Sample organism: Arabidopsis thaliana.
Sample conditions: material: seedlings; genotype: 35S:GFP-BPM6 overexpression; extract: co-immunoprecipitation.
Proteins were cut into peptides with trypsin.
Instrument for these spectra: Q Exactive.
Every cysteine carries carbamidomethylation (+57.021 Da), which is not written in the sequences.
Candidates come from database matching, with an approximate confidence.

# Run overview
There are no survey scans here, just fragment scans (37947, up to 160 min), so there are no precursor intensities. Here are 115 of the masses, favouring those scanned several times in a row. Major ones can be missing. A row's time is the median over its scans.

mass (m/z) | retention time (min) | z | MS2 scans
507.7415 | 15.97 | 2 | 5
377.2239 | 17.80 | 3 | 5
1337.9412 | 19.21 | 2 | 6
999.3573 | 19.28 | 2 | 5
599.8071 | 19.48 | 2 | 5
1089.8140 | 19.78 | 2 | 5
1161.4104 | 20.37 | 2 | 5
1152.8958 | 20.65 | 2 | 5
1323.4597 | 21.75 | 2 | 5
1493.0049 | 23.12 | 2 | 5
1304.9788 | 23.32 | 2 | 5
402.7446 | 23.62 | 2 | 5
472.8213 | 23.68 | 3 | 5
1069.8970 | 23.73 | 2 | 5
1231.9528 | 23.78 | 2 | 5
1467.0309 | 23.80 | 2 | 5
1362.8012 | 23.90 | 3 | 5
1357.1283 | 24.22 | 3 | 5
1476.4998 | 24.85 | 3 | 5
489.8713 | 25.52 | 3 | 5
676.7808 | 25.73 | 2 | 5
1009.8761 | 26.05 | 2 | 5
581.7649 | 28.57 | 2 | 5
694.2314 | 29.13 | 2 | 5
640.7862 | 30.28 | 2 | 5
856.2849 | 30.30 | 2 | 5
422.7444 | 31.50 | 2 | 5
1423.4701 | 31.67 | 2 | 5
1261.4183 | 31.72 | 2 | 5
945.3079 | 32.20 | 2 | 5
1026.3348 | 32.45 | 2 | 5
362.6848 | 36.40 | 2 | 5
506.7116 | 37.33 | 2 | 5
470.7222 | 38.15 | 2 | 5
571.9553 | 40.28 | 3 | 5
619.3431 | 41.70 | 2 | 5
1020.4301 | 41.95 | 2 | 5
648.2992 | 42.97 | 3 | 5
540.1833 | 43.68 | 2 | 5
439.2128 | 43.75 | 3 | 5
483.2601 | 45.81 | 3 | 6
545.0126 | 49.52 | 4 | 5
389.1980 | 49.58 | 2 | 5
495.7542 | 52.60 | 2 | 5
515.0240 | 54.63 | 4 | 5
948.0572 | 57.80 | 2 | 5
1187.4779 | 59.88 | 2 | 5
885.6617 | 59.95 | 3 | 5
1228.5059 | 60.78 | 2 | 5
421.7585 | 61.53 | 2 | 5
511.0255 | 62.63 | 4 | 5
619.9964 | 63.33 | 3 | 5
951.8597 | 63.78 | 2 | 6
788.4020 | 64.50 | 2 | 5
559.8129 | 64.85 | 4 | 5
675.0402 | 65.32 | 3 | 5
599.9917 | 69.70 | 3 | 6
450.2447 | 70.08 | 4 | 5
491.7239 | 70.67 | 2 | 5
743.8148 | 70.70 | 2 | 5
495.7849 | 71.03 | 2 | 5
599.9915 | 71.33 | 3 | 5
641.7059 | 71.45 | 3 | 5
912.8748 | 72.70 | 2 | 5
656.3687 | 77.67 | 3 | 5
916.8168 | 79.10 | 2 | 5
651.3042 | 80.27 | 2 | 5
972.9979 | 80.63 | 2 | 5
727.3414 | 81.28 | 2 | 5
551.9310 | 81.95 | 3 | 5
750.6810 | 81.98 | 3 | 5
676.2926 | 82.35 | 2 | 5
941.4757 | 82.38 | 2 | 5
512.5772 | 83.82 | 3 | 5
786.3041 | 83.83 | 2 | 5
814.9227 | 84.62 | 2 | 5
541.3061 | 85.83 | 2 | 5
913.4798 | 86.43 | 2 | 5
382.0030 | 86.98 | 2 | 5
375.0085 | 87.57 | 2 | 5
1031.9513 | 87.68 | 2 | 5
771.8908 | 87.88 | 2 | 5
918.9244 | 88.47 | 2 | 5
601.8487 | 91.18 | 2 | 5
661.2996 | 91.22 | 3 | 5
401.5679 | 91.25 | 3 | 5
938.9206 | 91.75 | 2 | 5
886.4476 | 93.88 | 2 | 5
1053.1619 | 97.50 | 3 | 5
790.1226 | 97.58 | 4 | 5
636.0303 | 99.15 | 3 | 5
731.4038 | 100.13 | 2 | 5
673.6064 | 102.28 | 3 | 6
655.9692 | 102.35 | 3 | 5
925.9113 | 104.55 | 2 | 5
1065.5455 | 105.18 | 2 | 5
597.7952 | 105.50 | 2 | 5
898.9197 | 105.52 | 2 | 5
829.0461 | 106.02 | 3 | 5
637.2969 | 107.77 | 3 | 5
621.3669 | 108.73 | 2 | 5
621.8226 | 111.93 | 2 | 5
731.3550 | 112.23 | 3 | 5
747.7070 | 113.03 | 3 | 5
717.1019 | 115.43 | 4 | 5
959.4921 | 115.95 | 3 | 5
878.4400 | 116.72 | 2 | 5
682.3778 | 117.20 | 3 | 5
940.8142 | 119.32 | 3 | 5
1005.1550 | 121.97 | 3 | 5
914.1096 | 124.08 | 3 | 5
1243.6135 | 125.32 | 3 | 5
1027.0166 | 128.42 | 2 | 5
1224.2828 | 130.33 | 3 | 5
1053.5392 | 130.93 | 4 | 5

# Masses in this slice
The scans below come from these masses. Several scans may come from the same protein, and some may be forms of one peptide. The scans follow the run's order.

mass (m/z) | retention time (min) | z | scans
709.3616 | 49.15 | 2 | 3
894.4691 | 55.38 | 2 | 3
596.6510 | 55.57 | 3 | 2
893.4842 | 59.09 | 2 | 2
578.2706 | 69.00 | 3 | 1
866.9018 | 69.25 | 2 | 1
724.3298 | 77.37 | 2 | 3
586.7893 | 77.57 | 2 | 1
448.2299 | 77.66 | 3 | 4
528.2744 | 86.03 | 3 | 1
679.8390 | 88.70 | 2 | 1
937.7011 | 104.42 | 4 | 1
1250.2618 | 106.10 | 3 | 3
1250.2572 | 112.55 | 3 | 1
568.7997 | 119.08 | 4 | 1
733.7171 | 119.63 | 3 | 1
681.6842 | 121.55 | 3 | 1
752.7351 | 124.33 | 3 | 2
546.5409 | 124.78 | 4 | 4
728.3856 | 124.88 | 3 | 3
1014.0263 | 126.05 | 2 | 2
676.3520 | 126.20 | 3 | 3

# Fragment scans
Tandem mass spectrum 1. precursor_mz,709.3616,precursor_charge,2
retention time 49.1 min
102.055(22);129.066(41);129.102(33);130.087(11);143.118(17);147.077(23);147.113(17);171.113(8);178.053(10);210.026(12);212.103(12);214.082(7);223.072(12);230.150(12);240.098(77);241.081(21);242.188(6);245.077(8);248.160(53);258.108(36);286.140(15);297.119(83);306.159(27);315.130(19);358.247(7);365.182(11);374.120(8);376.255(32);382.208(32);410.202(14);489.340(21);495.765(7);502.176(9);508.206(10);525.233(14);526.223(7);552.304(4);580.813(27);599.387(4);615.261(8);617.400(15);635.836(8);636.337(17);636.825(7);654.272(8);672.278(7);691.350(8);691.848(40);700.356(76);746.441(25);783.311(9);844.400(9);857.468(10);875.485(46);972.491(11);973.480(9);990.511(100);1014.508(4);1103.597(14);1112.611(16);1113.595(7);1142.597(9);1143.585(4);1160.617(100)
Fragment annotation: y1 at 147.113, y2 at 248.160, y3 at 376.255, y4 at 489.340, y5 at 617.400, y6 at 746.441, y7 at 875.485, y8 at 990.511, y8^2+ at 495.765, y9 at 1103.597, y9^2+ at 552.304, y10 at 1160.617, y10^2+ at 580.813, b2 at 258.108, b3 at 315.130, b6 at 672.278, y1-H2O at 129.102, y1-NH3 at 130.087, y2-H2O at 230.150, y3-H2O at 358.247, y5-H2O at 599.387, y7-H2O at 857.468, y8-NH3 at 973.480, y10-H2O at 1142.597, y10-NH3 at 1143.585, y11-H2O^2+ at 635.836, b2-H2O at 240.098, b2-NH3 at 241.081, b3-H2O at 297.119, b4-H2O at 410.202, b5-H2O at 525.233, b6-H2O at 654.272, b7-H2O at 783.311, a1 at 102.055, p-H2O^2+ at 700.356, internal GL-CO at 143.118, internal GL at 171.113, internal LK at 242.188, internal DE at 245.077, internal GLD at 286.140, internal DEE at 374.120, internal DEEQ at 502.176
Best candidate: EQGLDEEQLKTK
Assignment confidence: secure

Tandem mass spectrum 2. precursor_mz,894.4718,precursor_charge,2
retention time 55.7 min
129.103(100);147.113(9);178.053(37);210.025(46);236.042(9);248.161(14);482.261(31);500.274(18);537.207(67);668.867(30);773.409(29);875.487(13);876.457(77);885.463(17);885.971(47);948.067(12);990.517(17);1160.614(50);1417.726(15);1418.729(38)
Against scan 1, the neutral mass is about 370.22 Da heavier. The peaks in common include that scan's y1, y2, y7, y8 and y10.
Fragment annotation: y1 at 147.113, y2 at 248.161, y7 at 875.487, y8 at 990.517, y10 at 1160.614, y12 at 1417.726, y13^2+ at 773.409, b4 at 500.274, y1-H2O at 129.103, b4-H2O at 482.261, p-H2O^2+ at 885.463, p-NH3^2+ at 885.971
Best candidate: ELKEQGLDEEQLKTK
Assignment confidence: secure

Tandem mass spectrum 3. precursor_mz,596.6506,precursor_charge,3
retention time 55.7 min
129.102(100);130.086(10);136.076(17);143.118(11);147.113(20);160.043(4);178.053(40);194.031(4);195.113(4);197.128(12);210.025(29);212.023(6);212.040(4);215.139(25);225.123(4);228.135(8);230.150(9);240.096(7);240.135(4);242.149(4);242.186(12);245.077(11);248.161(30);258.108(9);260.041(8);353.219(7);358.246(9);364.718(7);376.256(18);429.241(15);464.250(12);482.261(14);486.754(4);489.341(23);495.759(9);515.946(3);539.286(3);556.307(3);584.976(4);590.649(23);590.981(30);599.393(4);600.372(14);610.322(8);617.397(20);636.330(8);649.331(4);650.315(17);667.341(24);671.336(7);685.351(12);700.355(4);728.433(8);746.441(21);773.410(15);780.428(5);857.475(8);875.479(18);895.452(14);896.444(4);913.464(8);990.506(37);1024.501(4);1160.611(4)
The same neutral mass as scan 2, at another charge and at about the same time. Shared peaks include scan 2's y1, y2, y7, y8, y10 and y13^2+.
Fragment annotation: y1 at 147.113, y2 at 248.161, y3 at 376.256, y4 at 489.341, y5 at 617.397, y6 at 746.441, y7 at 875.479, y8 at 990.506, y8^2+ at 495.759, y10 at 1160.611, y13^2+ at 773.410, y13^3+ at 515.946, b6 at 685.351, b8 at 913.464, y1-H2O at 129.102, y1-NH3 at 130.086, y2-H2O at 230.150, y3-H2O at 358.246, y5-H2O at 599.393, y5-NH3 at 600.372, y6-H2O at 728.433, y6-H2O^2+ at 364.718, y7-H2O at 857.475, y7-H2O^2+ at 429.241, y8-H2O^2+ at 486.754, y11-NH3^2+ at 636.330, y12-H2O^2+ at 700.355, b2-H2O at 225.123, b3-H2O at 353.219, b4-H2O at 482.261, b5-H2O at 610.322, b6-H2O at 667.341, b7-H2O at 780.428, b8-H2O at 895.452, b8-NH3 at 896.444, b9-H2O at 1024.501, a2 at 215.139, p-H2O^3+ at 590.649, p-NH3^3+ at 590.981, internal EQ-H2O at 240.096, internal QL at 242.149, internal LK at 242.186, internal DE at 245.077, internal EQ at 258.108
Best candidate: ELKEQGLDEEQLKTK
Assignment confidence: secure

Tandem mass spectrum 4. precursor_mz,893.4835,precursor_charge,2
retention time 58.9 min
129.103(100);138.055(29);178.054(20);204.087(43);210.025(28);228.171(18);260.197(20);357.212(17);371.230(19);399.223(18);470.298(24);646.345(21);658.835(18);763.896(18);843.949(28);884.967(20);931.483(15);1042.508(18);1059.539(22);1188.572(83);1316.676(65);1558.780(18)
Fragment annotation: y2 at 260.197, y5 at 646.345, y8 at 931.483, y9 at 1059.539, y10 at 1188.572, y11 at 1316.676, y11^2+ at 658.835, y13 at 1558.780, y14^2+ at 843.949, b2 at 228.171, b3 at 357.212, b4 at 470.298, b13^2+ at 763.896, y1-H2O at 129.103, y3-NH3 at 371.230, y9-NH3 at 1042.508, p-NH3^2+ at 884.967
Best candidate: VKELKEQGLDEEQLK
Assignment confidence: secure

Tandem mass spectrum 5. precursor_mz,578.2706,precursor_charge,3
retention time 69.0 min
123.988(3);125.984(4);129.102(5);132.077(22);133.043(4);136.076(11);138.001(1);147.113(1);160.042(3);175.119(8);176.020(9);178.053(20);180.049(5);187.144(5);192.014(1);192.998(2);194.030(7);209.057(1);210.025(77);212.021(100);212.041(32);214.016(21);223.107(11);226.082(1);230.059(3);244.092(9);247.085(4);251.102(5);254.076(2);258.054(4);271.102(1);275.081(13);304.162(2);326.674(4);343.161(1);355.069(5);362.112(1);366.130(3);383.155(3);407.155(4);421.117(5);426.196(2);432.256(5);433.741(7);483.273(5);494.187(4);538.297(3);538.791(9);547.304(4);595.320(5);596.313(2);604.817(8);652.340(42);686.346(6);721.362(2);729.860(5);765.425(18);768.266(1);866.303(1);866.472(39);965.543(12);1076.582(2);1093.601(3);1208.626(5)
Fragment annotation: y1 at 175.119, y2 at 304.162, y3 at 432.256, y4 at 595.320, y5 at 652.340, y5^2+ at 326.674, y6 at 765.425, y7 at 866.472, y7^2+ at 433.741, y8 at 965.543, y8^2+ at 483.273, y9 at 1093.601, y9^2+ at 547.304, y10 at 1208.626, y10^2+ at 604.817, y11^2+ at 686.346, y12^2+ at 729.860, b2 at 275.081, b3 at 362.112, b6 at 768.266, y9-NH3 at 1076.582, y9-H2O^2+ at 538.297, y9-NH3^2+ at 538.791, b2-NH3 at 258.054, a2 at 247.085, internal DQV at 343.161, internal SYD at 366.130, internal YDQ at 407.155, internal SYDQ at 494.187, immonium C(cam) at 133.043, immonium Y at 136.076
Best candidate: NCSYDQVTIGYKER
Assignment confidence: secure

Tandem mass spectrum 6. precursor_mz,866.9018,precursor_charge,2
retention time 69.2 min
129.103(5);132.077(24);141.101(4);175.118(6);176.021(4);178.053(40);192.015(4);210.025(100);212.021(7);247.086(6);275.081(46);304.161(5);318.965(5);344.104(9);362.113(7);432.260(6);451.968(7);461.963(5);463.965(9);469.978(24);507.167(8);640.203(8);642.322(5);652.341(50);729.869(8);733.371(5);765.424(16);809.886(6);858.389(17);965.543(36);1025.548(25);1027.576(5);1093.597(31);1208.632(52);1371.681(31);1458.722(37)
The same neutral mass as scan 5, at another charge and at about the same time. The peaks in common include scan 5's y2, y3, y5, y6, y8, y9, y10 and y12^2+.
Fragment annotation: y1 at 175.118, y2 at 304.161, y3 at 432.260, y5 at 652.341, y6 at 765.424, y8 at 965.543, y9 at 1093.597, y10 at 1208.632, y11 at 1371.681, y12 at 1458.722, y12^2+ at 729.869, y13^2+ at 809.886, b2 at 275.081, b3 at 362.113, b5 at 640.203, b3-H2O at 344.104, b4-H2O at 507.167, a2 at 247.086, p-NH3^2+ at 858.389
Best candidate: NCSYDQVTIGYKER
Assignment confidence: secure

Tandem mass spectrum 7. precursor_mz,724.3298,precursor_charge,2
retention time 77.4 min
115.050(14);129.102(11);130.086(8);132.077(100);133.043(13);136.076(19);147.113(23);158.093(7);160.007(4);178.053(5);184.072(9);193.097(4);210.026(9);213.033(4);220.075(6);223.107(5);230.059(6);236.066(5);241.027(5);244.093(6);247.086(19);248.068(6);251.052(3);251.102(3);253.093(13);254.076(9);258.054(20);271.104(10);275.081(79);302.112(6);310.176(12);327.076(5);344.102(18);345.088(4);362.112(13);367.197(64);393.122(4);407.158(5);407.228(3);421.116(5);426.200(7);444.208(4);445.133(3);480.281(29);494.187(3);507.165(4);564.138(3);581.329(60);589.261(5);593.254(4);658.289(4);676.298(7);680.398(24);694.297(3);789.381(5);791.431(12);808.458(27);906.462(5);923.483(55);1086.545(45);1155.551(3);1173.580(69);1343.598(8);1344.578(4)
Against scan 6, the neutral mass is about 285.14 Da lighter. Recurring here: that scan's b2 and b3. Moved by the same mass: scan 6's y3 to 147.113 (y1 here), y5 to 367.197 (y3 here), y6 to 480.281 (y4 here), y8 to 680.398 (y6 here), y9 to 808.458 (y7 here).
Fragment annotation: y1 at 147.113, y2 at 310.176, y3 at 367.197, y4 at 480.281, y5 at 581.329, y6 at 680.398, y7 at 808.458, y8 at 923.483, y9 at 1086.545, y10 at 1173.580, b2 at 275.081, b3 at 362.112, y1-H2O at 129.102, y1-NH3 at 130.086, y7-NH3 at 791.431, y8-NH3 at 906.462, b2-NH3 at 258.054, b3-H2O at 344.102, b3-NH3 at 345.088, b4-H2O at 507.165, a2 at 247.086, internal CS-CO at 220.075, internal SY-CO at 223.107, internal CS-H2O at 230.059, internal DQ at 244.093, internal CS at 248.068, internal SY at 251.102, internal YDQ at 407.158, internal DQVT at 444.208, internal SYDQ at 494.187, immonium C(cam) at 133.043, immonium Y at 136.076
Best candidate: NCSYDQVTIGYK
Assignment confidence: secure

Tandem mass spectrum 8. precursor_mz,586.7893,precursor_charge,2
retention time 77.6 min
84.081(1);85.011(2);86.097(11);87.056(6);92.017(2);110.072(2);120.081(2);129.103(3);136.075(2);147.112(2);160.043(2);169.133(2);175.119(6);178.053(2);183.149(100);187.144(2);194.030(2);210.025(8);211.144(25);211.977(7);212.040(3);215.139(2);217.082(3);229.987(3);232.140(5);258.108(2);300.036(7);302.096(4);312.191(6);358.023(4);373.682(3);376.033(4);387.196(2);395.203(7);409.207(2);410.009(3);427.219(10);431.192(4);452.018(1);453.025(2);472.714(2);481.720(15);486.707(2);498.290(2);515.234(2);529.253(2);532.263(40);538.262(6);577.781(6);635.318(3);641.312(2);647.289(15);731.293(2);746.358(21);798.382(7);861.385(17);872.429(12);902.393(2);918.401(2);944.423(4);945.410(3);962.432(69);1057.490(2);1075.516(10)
Fragment annotation: y1 at 175.119, y2 at 232.140, y3 at 395.203, y4 at 532.263, y5 at 647.289, y6 at 746.358, y6^2+ at 373.682, y7 at 861.385, y7^2+ at 431.192, y8 at 962.432, y8^2+ at 481.720, y9 at 1075.516, y9^2+ at 538.262, b2 at 211.144, b3 at 312.191, b4 at 427.219, b6 at 641.312, y4-NH3 at 515.234, y8-H2O at 944.423, y8-NH3 at 945.410, y8-H2O^2+ at 472.714, y9-H2O^2+ at 529.253, b4-H2O at 409.207, a2 at 183.149, p-H2O^2+ at 577.781, internal IT-CO at 187.144, internal IT at 215.139, internal TD at 217.082, immonium L/I at 86.097, immonium H at 110.072, immonium Y at 136.075
Best candidate: PITDVDHYGR
Assignment confidence: secure

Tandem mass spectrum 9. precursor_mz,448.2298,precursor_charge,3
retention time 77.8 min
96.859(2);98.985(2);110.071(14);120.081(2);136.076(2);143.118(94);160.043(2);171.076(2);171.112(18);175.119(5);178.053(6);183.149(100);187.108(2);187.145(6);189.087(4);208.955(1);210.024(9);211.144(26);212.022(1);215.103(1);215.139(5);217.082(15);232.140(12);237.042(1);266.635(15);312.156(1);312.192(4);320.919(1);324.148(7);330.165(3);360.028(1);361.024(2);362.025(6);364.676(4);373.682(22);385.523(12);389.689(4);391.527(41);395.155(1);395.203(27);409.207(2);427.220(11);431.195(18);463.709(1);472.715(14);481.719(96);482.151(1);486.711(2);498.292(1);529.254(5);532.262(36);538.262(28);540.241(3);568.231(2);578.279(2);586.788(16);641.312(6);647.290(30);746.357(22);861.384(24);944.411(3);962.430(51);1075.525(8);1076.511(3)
Relative to scan 8, this peptide measures about 170.10 Da heavier. Recurring here: that scan's y6, y6^2+, y7, y7^2+, y8, y8^2+, y9 and y9^2+.
Fragment annotation: y1 at 175.119, y2 at 232.140, y3 at 395.203, y4 at 532.262, y4^2+ at 266.635, y5 at 647.290, y5^2+ at 324.148, y6 at 746.357, y6^2+ at 373.682, y7 at 861.384, y7^2+ at 431.195, y8 at 962.430, y8^2+ at 481.719, y9 at 1075.525, y9^2+ at 538.262, y10^2+ at 586.788, y10^3+ at 391.527, b2 at 171.112, y6-H2O^2+ at 364.676, y8-H2O^2+ at 472.715, y9-H2O^2+ at 529.254, y10-NH3^2+ at 578.279, a2 at 143.118, internal LP-CO at 183.149, internal DV-CO at 187.108, internal IT-CO at 187.145, internal TD-CO at 189.087, internal LP at 211.144, internal DV at 215.103, internal IT at 215.139, internal TD at 217.082, internal ITD-H2O at 312.156, internal PIT at 312.192, internal ITD at 330.165, internal PITD at 427.220, internal PITDVD at 641.312, immonium H at 110.071, immonium Y at 136.076
Best candidate: GLPITDVDHYGR
Assignment confidence: secure

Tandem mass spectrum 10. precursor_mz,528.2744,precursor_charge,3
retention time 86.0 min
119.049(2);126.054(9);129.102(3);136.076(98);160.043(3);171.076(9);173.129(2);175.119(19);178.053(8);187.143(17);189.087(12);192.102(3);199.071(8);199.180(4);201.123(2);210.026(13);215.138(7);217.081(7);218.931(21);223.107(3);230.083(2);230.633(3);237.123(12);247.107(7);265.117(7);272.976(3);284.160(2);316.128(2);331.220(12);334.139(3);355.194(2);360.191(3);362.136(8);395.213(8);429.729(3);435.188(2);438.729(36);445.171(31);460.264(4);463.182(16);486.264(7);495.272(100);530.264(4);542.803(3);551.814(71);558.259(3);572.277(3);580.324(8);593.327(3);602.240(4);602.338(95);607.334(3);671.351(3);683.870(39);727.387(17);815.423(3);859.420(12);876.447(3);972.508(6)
Fragment annotation: y1 at 175.119, y2 at 331.220, y3 at 460.264, y3^2+ at 230.633, y6^2+ at 395.213, y7 at 876.447, y7^2+ at 438.729, y8^2+ at 495.272, y9^2+ at 551.814, y10^2+ at 602.338, y11^2+ at 683.870, y12^2+ at 727.387, b2 at 217.081, y4-NH3 at 572.277, y5-NH3 at 671.351, y7-NH3 at 859.420, y7-H2O^2+ at 429.729, y8-NH3 at 972.508, y8-H2O^2+ at 486.264, y9-H2O^2+ at 542.803, y10-H2O^2+ at 593.327, b2-H2O at 199.071, b3-H2O at 362.136, b4-H2O at 463.182, a2 at 189.087, internal LS-CO at 173.129, internal TI-CO at 187.143, internal LS at 201.123, internal TI at 215.138, internal YT-CO at 237.123, internal YT-H2O at 247.107, internal YT at 265.117, immonium Y at 136.076
Best candidate: ESYTILSTVEERR
Assignment confidence: secure

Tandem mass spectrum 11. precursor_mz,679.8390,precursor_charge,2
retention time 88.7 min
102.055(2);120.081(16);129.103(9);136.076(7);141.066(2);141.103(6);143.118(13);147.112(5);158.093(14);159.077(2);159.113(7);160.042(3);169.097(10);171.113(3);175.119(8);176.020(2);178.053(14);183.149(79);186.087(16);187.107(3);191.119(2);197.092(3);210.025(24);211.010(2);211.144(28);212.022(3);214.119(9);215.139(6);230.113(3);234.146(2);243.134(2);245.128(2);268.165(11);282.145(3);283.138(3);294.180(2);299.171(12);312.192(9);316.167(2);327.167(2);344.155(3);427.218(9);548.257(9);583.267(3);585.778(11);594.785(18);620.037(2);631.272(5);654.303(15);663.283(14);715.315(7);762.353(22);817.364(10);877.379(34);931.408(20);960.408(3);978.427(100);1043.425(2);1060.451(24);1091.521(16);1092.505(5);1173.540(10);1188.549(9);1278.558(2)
Relative to scan 9, the neutral mass is about 16.00 Da heavier. Shared peaks include that scan's b2 and y1. Shifted by that mass: that scan's y4 to 548.257, y5 to 663.283, y6 to 762.353, y7 to 877.379, y8 to 978.427.
Fragment annotation: y1 at 175.119, y4 at 548.257, y5 at 663.283, y6 at 762.353, y7 at 877.379, y8 at 978.427, y10^2+ at 594.785, b2 at 171.113, b3 at 268.165, y1-NH3 at 158.093, y8-H2O at 960.408, y10-H2O^2+ at 585.778, a2 at 143.118, internal LP-CO at 183.149, internal LP at 211.144, internal IT at 215.139, internal PIT-H2O at 294.180, internal PIT at 312.192, internal PITD at 427.218, immonium Y at 136.076
Best candidate: GLPITDVDH[+15.9949]YGR
Assignment confidence: favoured

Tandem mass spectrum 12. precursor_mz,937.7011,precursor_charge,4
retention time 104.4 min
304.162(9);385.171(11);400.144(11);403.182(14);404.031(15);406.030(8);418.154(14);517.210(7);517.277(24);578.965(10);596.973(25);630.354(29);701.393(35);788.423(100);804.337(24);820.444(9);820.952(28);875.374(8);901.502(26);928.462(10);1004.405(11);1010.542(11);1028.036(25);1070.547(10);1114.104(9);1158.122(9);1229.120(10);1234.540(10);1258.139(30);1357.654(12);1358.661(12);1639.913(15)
Fragment annotation: y2 at 304.162, y4 at 517.277, y5 at 630.354, y6 at 701.393, y7 at 788.423, y8 at 901.502, y15 at 1639.913, y15^2+ at 820.444, y24^2+ at 1229.120, b4 at 418.154, b8 at 804.337, b9 at 875.374, b10 at 1004.405, b4-H2O at 400.144, internal SSEV at 403.182
Best candidate: NSSEVSAEAETEGGSSTAVDEAPKESPSLISALNVER
Assignment confidence: probable

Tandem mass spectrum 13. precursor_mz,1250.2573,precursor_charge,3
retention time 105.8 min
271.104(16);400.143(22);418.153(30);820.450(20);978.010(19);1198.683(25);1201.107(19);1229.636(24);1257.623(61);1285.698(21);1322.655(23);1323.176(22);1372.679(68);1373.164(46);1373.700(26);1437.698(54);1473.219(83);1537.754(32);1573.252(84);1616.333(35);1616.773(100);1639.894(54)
Fragment annotation: none
Best candidate: unassigned

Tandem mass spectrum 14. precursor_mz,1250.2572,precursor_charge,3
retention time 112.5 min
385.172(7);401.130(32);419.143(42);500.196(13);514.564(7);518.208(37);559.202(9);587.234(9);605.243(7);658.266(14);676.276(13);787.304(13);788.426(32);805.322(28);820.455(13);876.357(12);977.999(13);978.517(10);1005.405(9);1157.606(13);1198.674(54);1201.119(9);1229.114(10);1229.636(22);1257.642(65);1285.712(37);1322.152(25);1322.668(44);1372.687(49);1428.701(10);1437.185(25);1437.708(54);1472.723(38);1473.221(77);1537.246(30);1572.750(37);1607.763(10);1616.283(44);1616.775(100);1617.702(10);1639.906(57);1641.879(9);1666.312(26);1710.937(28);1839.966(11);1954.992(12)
Against scan 12, this peptide measures about 0.97 Da heavier. Recurring here: scan 12's y7, y15, y15^2+ and y24^2+. Shifted by that mass: that scan's b8 to 805.322, b9 to 876.357.
Fragment annotation: y7 at 788.426, y11 at 1198.674, y12 at 1285.712, y15 at 1639.906, y15^2+ at 820.455, y16 at 1710.937, y17 at 1839.966, y18 at 1954.992, y18^2+ at 977.999, y24^2+ at 1229.114, y25^2+ at 1257.642, y26^2+ at 1322.152, y27^2+ at 1372.687, y28^2+ at 1437.185, y29^2+ at 1472.723, y30^2+ at 1537.246, y31^2+ at 1572.750, y32^2+ at 1616.283, b4 at 419.143, b5 at 518.208, b6 at 605.243, b7 at 676.276, b8 at 805.322, b9 at 876.357, b10 at 1005.405, b33^2+ at 1616.775, y28-NH3^2+ at 1428.701, b4-H2O at 401.130, b5-H2O at 500.196, b6-H2O at 587.234, b7-H2O at 658.266, b8-H2O at 787.304, b33-H2O^2+ at 1607.763, y29^2+ isotope at 1473.221
Best candidate: N[+0.9840]SSEVSAEAETEGGSSTAVDEAPKESPSLISALNVER
Assignment confidence: probable

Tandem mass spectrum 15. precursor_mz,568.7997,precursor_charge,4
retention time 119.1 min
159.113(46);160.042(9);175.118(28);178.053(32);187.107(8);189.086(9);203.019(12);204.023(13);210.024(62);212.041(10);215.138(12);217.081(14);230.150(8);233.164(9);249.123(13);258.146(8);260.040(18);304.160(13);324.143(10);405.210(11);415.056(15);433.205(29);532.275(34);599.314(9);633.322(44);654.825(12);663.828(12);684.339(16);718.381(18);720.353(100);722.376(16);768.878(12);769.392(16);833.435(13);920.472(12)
Fragment annotation: y1 at 175.118, y2 at 304.160, y3 at 433.205, y4 at 532.275, y5 at 633.322, y6 at 720.353, y7 at 833.435, b2 at 230.150, b6 at 718.381, b11^2+ at 663.828, y13-NH3^2+ at 769.392, b11-H2O^2+ at 654.825, internal ST at 189.086, internal TI at 215.138, internal ES at 217.081, internal KE at 258.146
Best candidate: TKM[+15.9949]DLIKESYTILSTVEER
Assignment confidence: secure

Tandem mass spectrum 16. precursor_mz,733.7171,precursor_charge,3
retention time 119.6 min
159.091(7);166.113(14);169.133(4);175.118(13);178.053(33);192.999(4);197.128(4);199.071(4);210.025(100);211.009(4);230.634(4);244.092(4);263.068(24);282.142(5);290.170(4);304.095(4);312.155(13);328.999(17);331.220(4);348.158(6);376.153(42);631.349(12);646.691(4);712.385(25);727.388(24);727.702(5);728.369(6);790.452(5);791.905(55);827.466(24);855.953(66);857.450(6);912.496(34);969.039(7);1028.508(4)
Compared with scan 10, the neutral mass is about 616.33 Da heavier. The peaks in common include that scan's y1, y2, y3^2+ and y12^2+.
Fragment annotation: y1 at 175.118, y2 at 331.220, y2^2+ at 166.113, y3^2+ at 230.634, y12^2+ at 727.388, y13^2+ at 791.905, y14^2+ at 855.953, y15^2+ at 912.496, y16^2+ at 969.039, b2 at 263.068, b3 at 376.153, b2-CH4SO at 199.071, b3-CH4SO at 312.155, b6-H2O at 728.369, a3 at 348.158, p-CH4SO^3+ at 712.385
Best candidate: M[+15.9949]DLIKESYTILSTVEERR
Assignment confidence: probable

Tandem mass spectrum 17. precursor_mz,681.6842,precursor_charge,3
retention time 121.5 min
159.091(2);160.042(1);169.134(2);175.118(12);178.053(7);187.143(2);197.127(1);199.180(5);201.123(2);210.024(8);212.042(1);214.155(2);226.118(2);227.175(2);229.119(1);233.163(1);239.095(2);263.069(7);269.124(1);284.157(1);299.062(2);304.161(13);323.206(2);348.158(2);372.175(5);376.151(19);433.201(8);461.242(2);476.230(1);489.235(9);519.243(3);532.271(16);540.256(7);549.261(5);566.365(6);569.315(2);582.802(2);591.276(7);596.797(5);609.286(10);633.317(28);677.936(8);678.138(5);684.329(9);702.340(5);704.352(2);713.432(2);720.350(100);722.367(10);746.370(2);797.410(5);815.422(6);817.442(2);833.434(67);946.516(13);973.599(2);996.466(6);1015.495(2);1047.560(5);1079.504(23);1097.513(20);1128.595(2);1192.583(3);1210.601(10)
Against scan 16, the neutral mass is about 156.10 Da lighter. Shared peaks include scan 16's b2, b3 and y1.
Fragment annotation: y1 at 175.118, y2 at 304.161, y3 at 433.201, y4 at 532.271, y5 at 633.317, y6 at 720.350, y7 at 833.434, y8 at 946.516, y9 at 1047.560, b2 at 263.069, b3 at 376.151, b4 at 489.235, b6 at 746.370, b8 at 996.466, b9 at 1097.513, b9^2+ at 549.261, b10 at 1210.601, y6-H2O at 702.340, y7-H2O at 815.422, b9-H2O at 1079.504, b9-H2O^2+ at 540.256, b10-H2O at 1192.583, b10-H2O^2+ at 596.797, b14-NH3^2+ at 797.410, a3 at 348.158, a4 at 461.242, internal LI-CO at 199.180, internal LS at 201.123, internal LI at 227.175, internal DL at 229.119
Best candidate: M[+15.9949]DLIKESYTILSTVEER
Assignment confidence: secure

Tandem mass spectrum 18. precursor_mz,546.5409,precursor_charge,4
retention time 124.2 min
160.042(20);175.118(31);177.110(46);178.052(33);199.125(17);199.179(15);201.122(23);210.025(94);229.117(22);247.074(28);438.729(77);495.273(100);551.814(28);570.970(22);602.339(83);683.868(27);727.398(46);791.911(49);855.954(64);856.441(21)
Relative to scan 16, the neutral mass is about 15.99 Da lighter. Shared peaks include scan 16's y1, y13^2+ and y14^2+. Shifted by that mass: that scan's b2 to 247.074.
Fragment annotation: y1 at 175.118, y7^2+ at 438.729, y8^2+ at 495.273, y9^2+ at 551.814, y10^2+ at 602.339, y11^2+ at 683.868, y13^2+ at 791.911, y14^2+ at 855.954, y14^3+ at 570.970, b2 at 247.074, internal LS at 201.122, internal DL at 229.117
Best candidate: MDLIKESYTILSTVEERR
Assignment confidence: secure

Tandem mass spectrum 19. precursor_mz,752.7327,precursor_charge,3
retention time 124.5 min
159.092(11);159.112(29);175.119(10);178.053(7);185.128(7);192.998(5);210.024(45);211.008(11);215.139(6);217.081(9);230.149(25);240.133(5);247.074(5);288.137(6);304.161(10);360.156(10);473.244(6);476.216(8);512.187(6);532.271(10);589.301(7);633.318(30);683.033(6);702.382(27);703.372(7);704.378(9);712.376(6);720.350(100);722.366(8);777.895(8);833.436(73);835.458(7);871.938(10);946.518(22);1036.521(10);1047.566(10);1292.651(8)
Compared with scan 15, this peptide measures about 15.99 Da lighter. Shared peaks include that scan's b2, y1, y2, y4, y5, y6 and y7. Moved by the same mass: scan 15's b6 to 702.382.
Fragment annotation: y1 at 175.119, y2 at 304.161, y4 at 532.271, y5 at 633.318, y6 at 720.350, y7 at 833.436, y8 at 946.518, y9 at 1047.566, y13^2+ at 777.895, b2 at 230.149, b4 at 476.216, b5 at 589.301, b6 at 702.382, b12^2+ at 712.376, b11-H2O at 1292.651, b12-H2O^2+ at 703.372, internal TI at 215.139, internal ES at 217.081, internal MD at 247.074, internal MDL at 360.156, internal MDLI at 473.244
Best candidate: TKMDLIKESYTILSTVEER
Assignment confidence: secure

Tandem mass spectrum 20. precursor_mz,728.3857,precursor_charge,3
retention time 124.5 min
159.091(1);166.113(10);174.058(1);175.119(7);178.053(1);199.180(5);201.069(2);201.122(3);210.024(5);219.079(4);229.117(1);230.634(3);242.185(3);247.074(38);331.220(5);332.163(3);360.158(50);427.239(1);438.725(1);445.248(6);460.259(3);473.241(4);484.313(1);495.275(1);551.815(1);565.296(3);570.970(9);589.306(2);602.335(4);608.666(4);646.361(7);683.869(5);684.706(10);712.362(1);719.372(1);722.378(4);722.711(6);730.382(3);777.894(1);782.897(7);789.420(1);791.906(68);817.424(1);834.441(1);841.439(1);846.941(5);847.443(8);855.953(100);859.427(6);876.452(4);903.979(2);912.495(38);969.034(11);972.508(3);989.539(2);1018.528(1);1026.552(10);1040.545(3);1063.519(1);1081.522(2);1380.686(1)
Same neutral mass as scan 18, in a different charge state and at about the same time. Recurring here: that scan's y1, y7^2+, y8^2+, y9^2+, y10^2+, y11^2+, y13^2+ and y14^2+.
Fragment annotation: y1 at 175.119, y2 at 331.220, y2^2+ at 166.113, y3 at 460.259, y3^2+ at 230.634, y4 at 589.306, y6 at 789.420, y7 at 876.452, y7^2+ at 438.725, y8 at 989.539, y8^2+ at 495.275, y9^2+ at 551.815, y10^2+ at 602.335, y11^2+ at 683.869, y13^2+ at 791.906, y14^2+ at 855.953, y15^2+ at 912.495, y15^3+ at 608.666, y16^2+ at 969.034, y16^3+ at 646.361, y17^2+ at 1026.552, y17^3+ at 684.706, b2 at 247.074, b3 at 360.158, b4 at 473.241, b6 at 730.382, b9 at 1081.522, y7-NH3 at 859.427, y8-NH3 at 972.508, y13-H2O^2+ at 782.897, y14-H2O^2+ at 846.941, y14-NH3^2+ at 847.443, y15-NH3^2+ at 903.979, b6-H2O at 712.362, b9-H2O at 1063.519, a2 at 219.079, a3 at 332.163, a4 at 445.248, p-H2O^3+ at 722.378, p-NH3^3+ at 722.711, internal LS at 201.122, internal DL at 229.117, internal IK at 242.185, internal LIKE at 484.313
Best candidate: MDLIKESYTILSTVEERR
Assignment confidence: secure

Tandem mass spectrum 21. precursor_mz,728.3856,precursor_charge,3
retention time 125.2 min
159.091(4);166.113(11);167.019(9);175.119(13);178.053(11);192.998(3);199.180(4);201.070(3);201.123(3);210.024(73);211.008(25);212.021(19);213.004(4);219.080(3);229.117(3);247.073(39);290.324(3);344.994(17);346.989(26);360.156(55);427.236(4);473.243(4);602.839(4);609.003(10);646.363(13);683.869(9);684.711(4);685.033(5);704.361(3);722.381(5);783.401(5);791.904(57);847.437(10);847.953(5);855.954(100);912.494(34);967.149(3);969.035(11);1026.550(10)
The same precursor as scan 20. Shared peaks include that scan's y2^2+, y11^2+, y13^2+, y14^2+, y15^2+, y16^2+, y16^3+ and y17^2+.
Fragment annotation: y1 at 175.119, y2^2+ at 166.113, y11^2+ at 683.869, y13^2+ at 791.904, y14^2+ at 855.954, y15^2+ at 912.494, y16^2+ at 969.035, y16^3+ at 646.363, y17^2+ at 1026.550, b2 at 247.073, b3 at 360.156, b4 at 473.243, y14-NH3^2+ at 847.437, a2 at 219.080, p-H2O^3+ at 722.381, internal LS at 201.123, internal DL at 229.117
Best candidate: MDLIKESYTILSTVEERR
Assignment confidence: probable

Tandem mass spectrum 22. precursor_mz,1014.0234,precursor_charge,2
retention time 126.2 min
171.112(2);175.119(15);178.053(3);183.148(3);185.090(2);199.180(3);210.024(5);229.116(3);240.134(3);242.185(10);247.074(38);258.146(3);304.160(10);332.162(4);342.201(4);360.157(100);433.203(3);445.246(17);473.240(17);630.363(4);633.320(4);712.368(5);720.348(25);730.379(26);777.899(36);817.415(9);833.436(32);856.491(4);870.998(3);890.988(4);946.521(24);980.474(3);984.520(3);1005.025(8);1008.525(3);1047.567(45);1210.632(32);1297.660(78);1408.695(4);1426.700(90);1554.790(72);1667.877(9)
Against scan 17, the neutral mass is about 16.00 Da lighter. Recurring here: that scan's y1, y2, y3, y5, y6, y7, y8 and y9. Moved by the same mass: scan 17's b2 to 247.074, b3 to 360.157, b4 to 473.240, b6 to 730.379, b8 to 980.474.
Fragment annotation: y1 at 175.119, y2 at 304.160, y3 at 433.203, y5 at 633.320, y6 at 720.348, y7 at 833.436, y8 at 946.521, y9 at 1047.567, y10 at 1210.632, y11 at 1297.660, y12 at 1426.700, y13 at 1554.790, y13^2+ at 777.899, y14 at 1667.877, y15^2+ at 890.988, b2 at 247.074, b3 at 360.157, b4 at 473.240, b6 at 730.379, b7 at 817.415, b8 at 980.474, y12-H2O at 1408.695, b6-H2O at 712.368, a3 at 332.162, a4 at 445.246, p-H2O^2+ at 1005.025, internal DL at 229.116, internal KE-H2O at 240.134, internal IK at 242.185, internal KE at 258.146, internal DLI at 342.201
Best candidate: MDLIKESYTILSTVEER
Assignment confidence: secure

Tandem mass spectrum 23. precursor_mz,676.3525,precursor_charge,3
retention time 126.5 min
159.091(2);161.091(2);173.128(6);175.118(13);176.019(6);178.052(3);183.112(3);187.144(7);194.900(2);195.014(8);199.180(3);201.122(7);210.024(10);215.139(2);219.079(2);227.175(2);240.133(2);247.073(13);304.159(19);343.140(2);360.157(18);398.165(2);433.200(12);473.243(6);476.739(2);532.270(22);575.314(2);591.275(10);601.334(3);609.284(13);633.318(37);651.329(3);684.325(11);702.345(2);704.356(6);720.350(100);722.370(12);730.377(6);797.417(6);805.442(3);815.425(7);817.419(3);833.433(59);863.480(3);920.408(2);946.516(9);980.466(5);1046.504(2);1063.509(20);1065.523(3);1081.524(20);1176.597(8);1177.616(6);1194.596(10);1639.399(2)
Same neutral mass as scan 22, in a different charge state and at about the same time. The peaks in common include scan 22's b8, y1, y2, y3, y5, y6, y7 and y8.
Fragment annotation: y1 at 175.118, y2 at 304.159, y3 at 433.200, y4 at 532.270, y5 at 633.318, y6 at 720.350, y7 at 833.433, y8 at 946.516, b2 at 247.073, b3 at 360.157, b4 at 473.243, b5 at 601.334, b6 at 730.377, b8 at 980.466, b9 at 1081.524, b10 at 1194.596, y6-H2O at 702.345, y7-H2O at 815.425, b9-H2O at 1063.509, b10-H2O at 1176.597, a2 at 219.079, internal LS-CO at 173.128, internal LS-H2O at 183.112, internal TI-CO at 187.144, internal LI-CO at 199.180, internal LS at 201.122, internal TI at 215.139, internal LI at 227.175
Best candidate: MDLIKESYTILSTVEER
Assignment confidence: secure

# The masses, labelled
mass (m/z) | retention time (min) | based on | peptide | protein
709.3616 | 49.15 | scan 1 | EQGLDEEQLKTK | ndhU
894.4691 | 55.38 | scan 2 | ELKEQGLDEEQLKTK | ndhU
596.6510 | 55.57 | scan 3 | ELKEQGLDEEQLKTK | ndhU
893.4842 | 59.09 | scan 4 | VKELKEQGLDEEQLK | ndhU
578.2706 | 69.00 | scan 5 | NCSYDQVTIGYKER | ndhU
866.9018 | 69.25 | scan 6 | NCSYDQVTIGYKER | ndhU
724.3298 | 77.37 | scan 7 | NCSYDQVTIGYK | ndhU
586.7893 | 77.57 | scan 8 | PITDVDHYGR | ndhU
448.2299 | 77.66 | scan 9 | GLPITDVDHYGR | ndhU
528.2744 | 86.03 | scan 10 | ESYTILSTVEERR | ndhU
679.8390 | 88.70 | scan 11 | GLPITDVDH[+15.9949]YGR (uncertain) | ndhU, if the peptide is right
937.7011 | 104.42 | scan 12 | NSSEVSAEAETEGGSSTAVDEAPKESPSLISALNVER | ndhU
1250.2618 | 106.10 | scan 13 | unassigned | -
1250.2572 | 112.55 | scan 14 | N[+0.9840]SSEVSAEAETEGGSSTAVDEAPKESPSLISALNVER | ndhU
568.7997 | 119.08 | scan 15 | TKM[+15.9949]DLIKESYTILSTVEER | ndhU
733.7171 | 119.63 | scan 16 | M[+15.9949]DLIKESYTILSTVEERR | ndhU
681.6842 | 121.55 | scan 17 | M[+15.9949]DLIKESYTILSTVEER | ndhU
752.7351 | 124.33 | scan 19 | TKMDLIKESYTILSTVEER | ndhU
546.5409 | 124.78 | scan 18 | MDLIKESYTILSTVEERR | ndhU
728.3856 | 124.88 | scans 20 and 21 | MDLIKESYTILSTVEERR | ndhU
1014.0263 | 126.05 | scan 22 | MDLIKESYTILSTVEER | ndhU
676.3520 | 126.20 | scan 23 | MDLIKESYTILSTVEER | ndhU

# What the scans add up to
- Scans 1, 2, 3, 4, 5, 6, 7, 8, 9, 10, 12, 14, 15, 16, 17, 18, 19, 20, 21, 22 and 23: 12 peptides of NAD(P)H-quinone oxidoreductase subunit U, chloroplastic (ndhU, Q84VQ4). These scans cover residues 48-84, 88-99 and 105-153 of its 218 residues. Scan 11 may belong here too.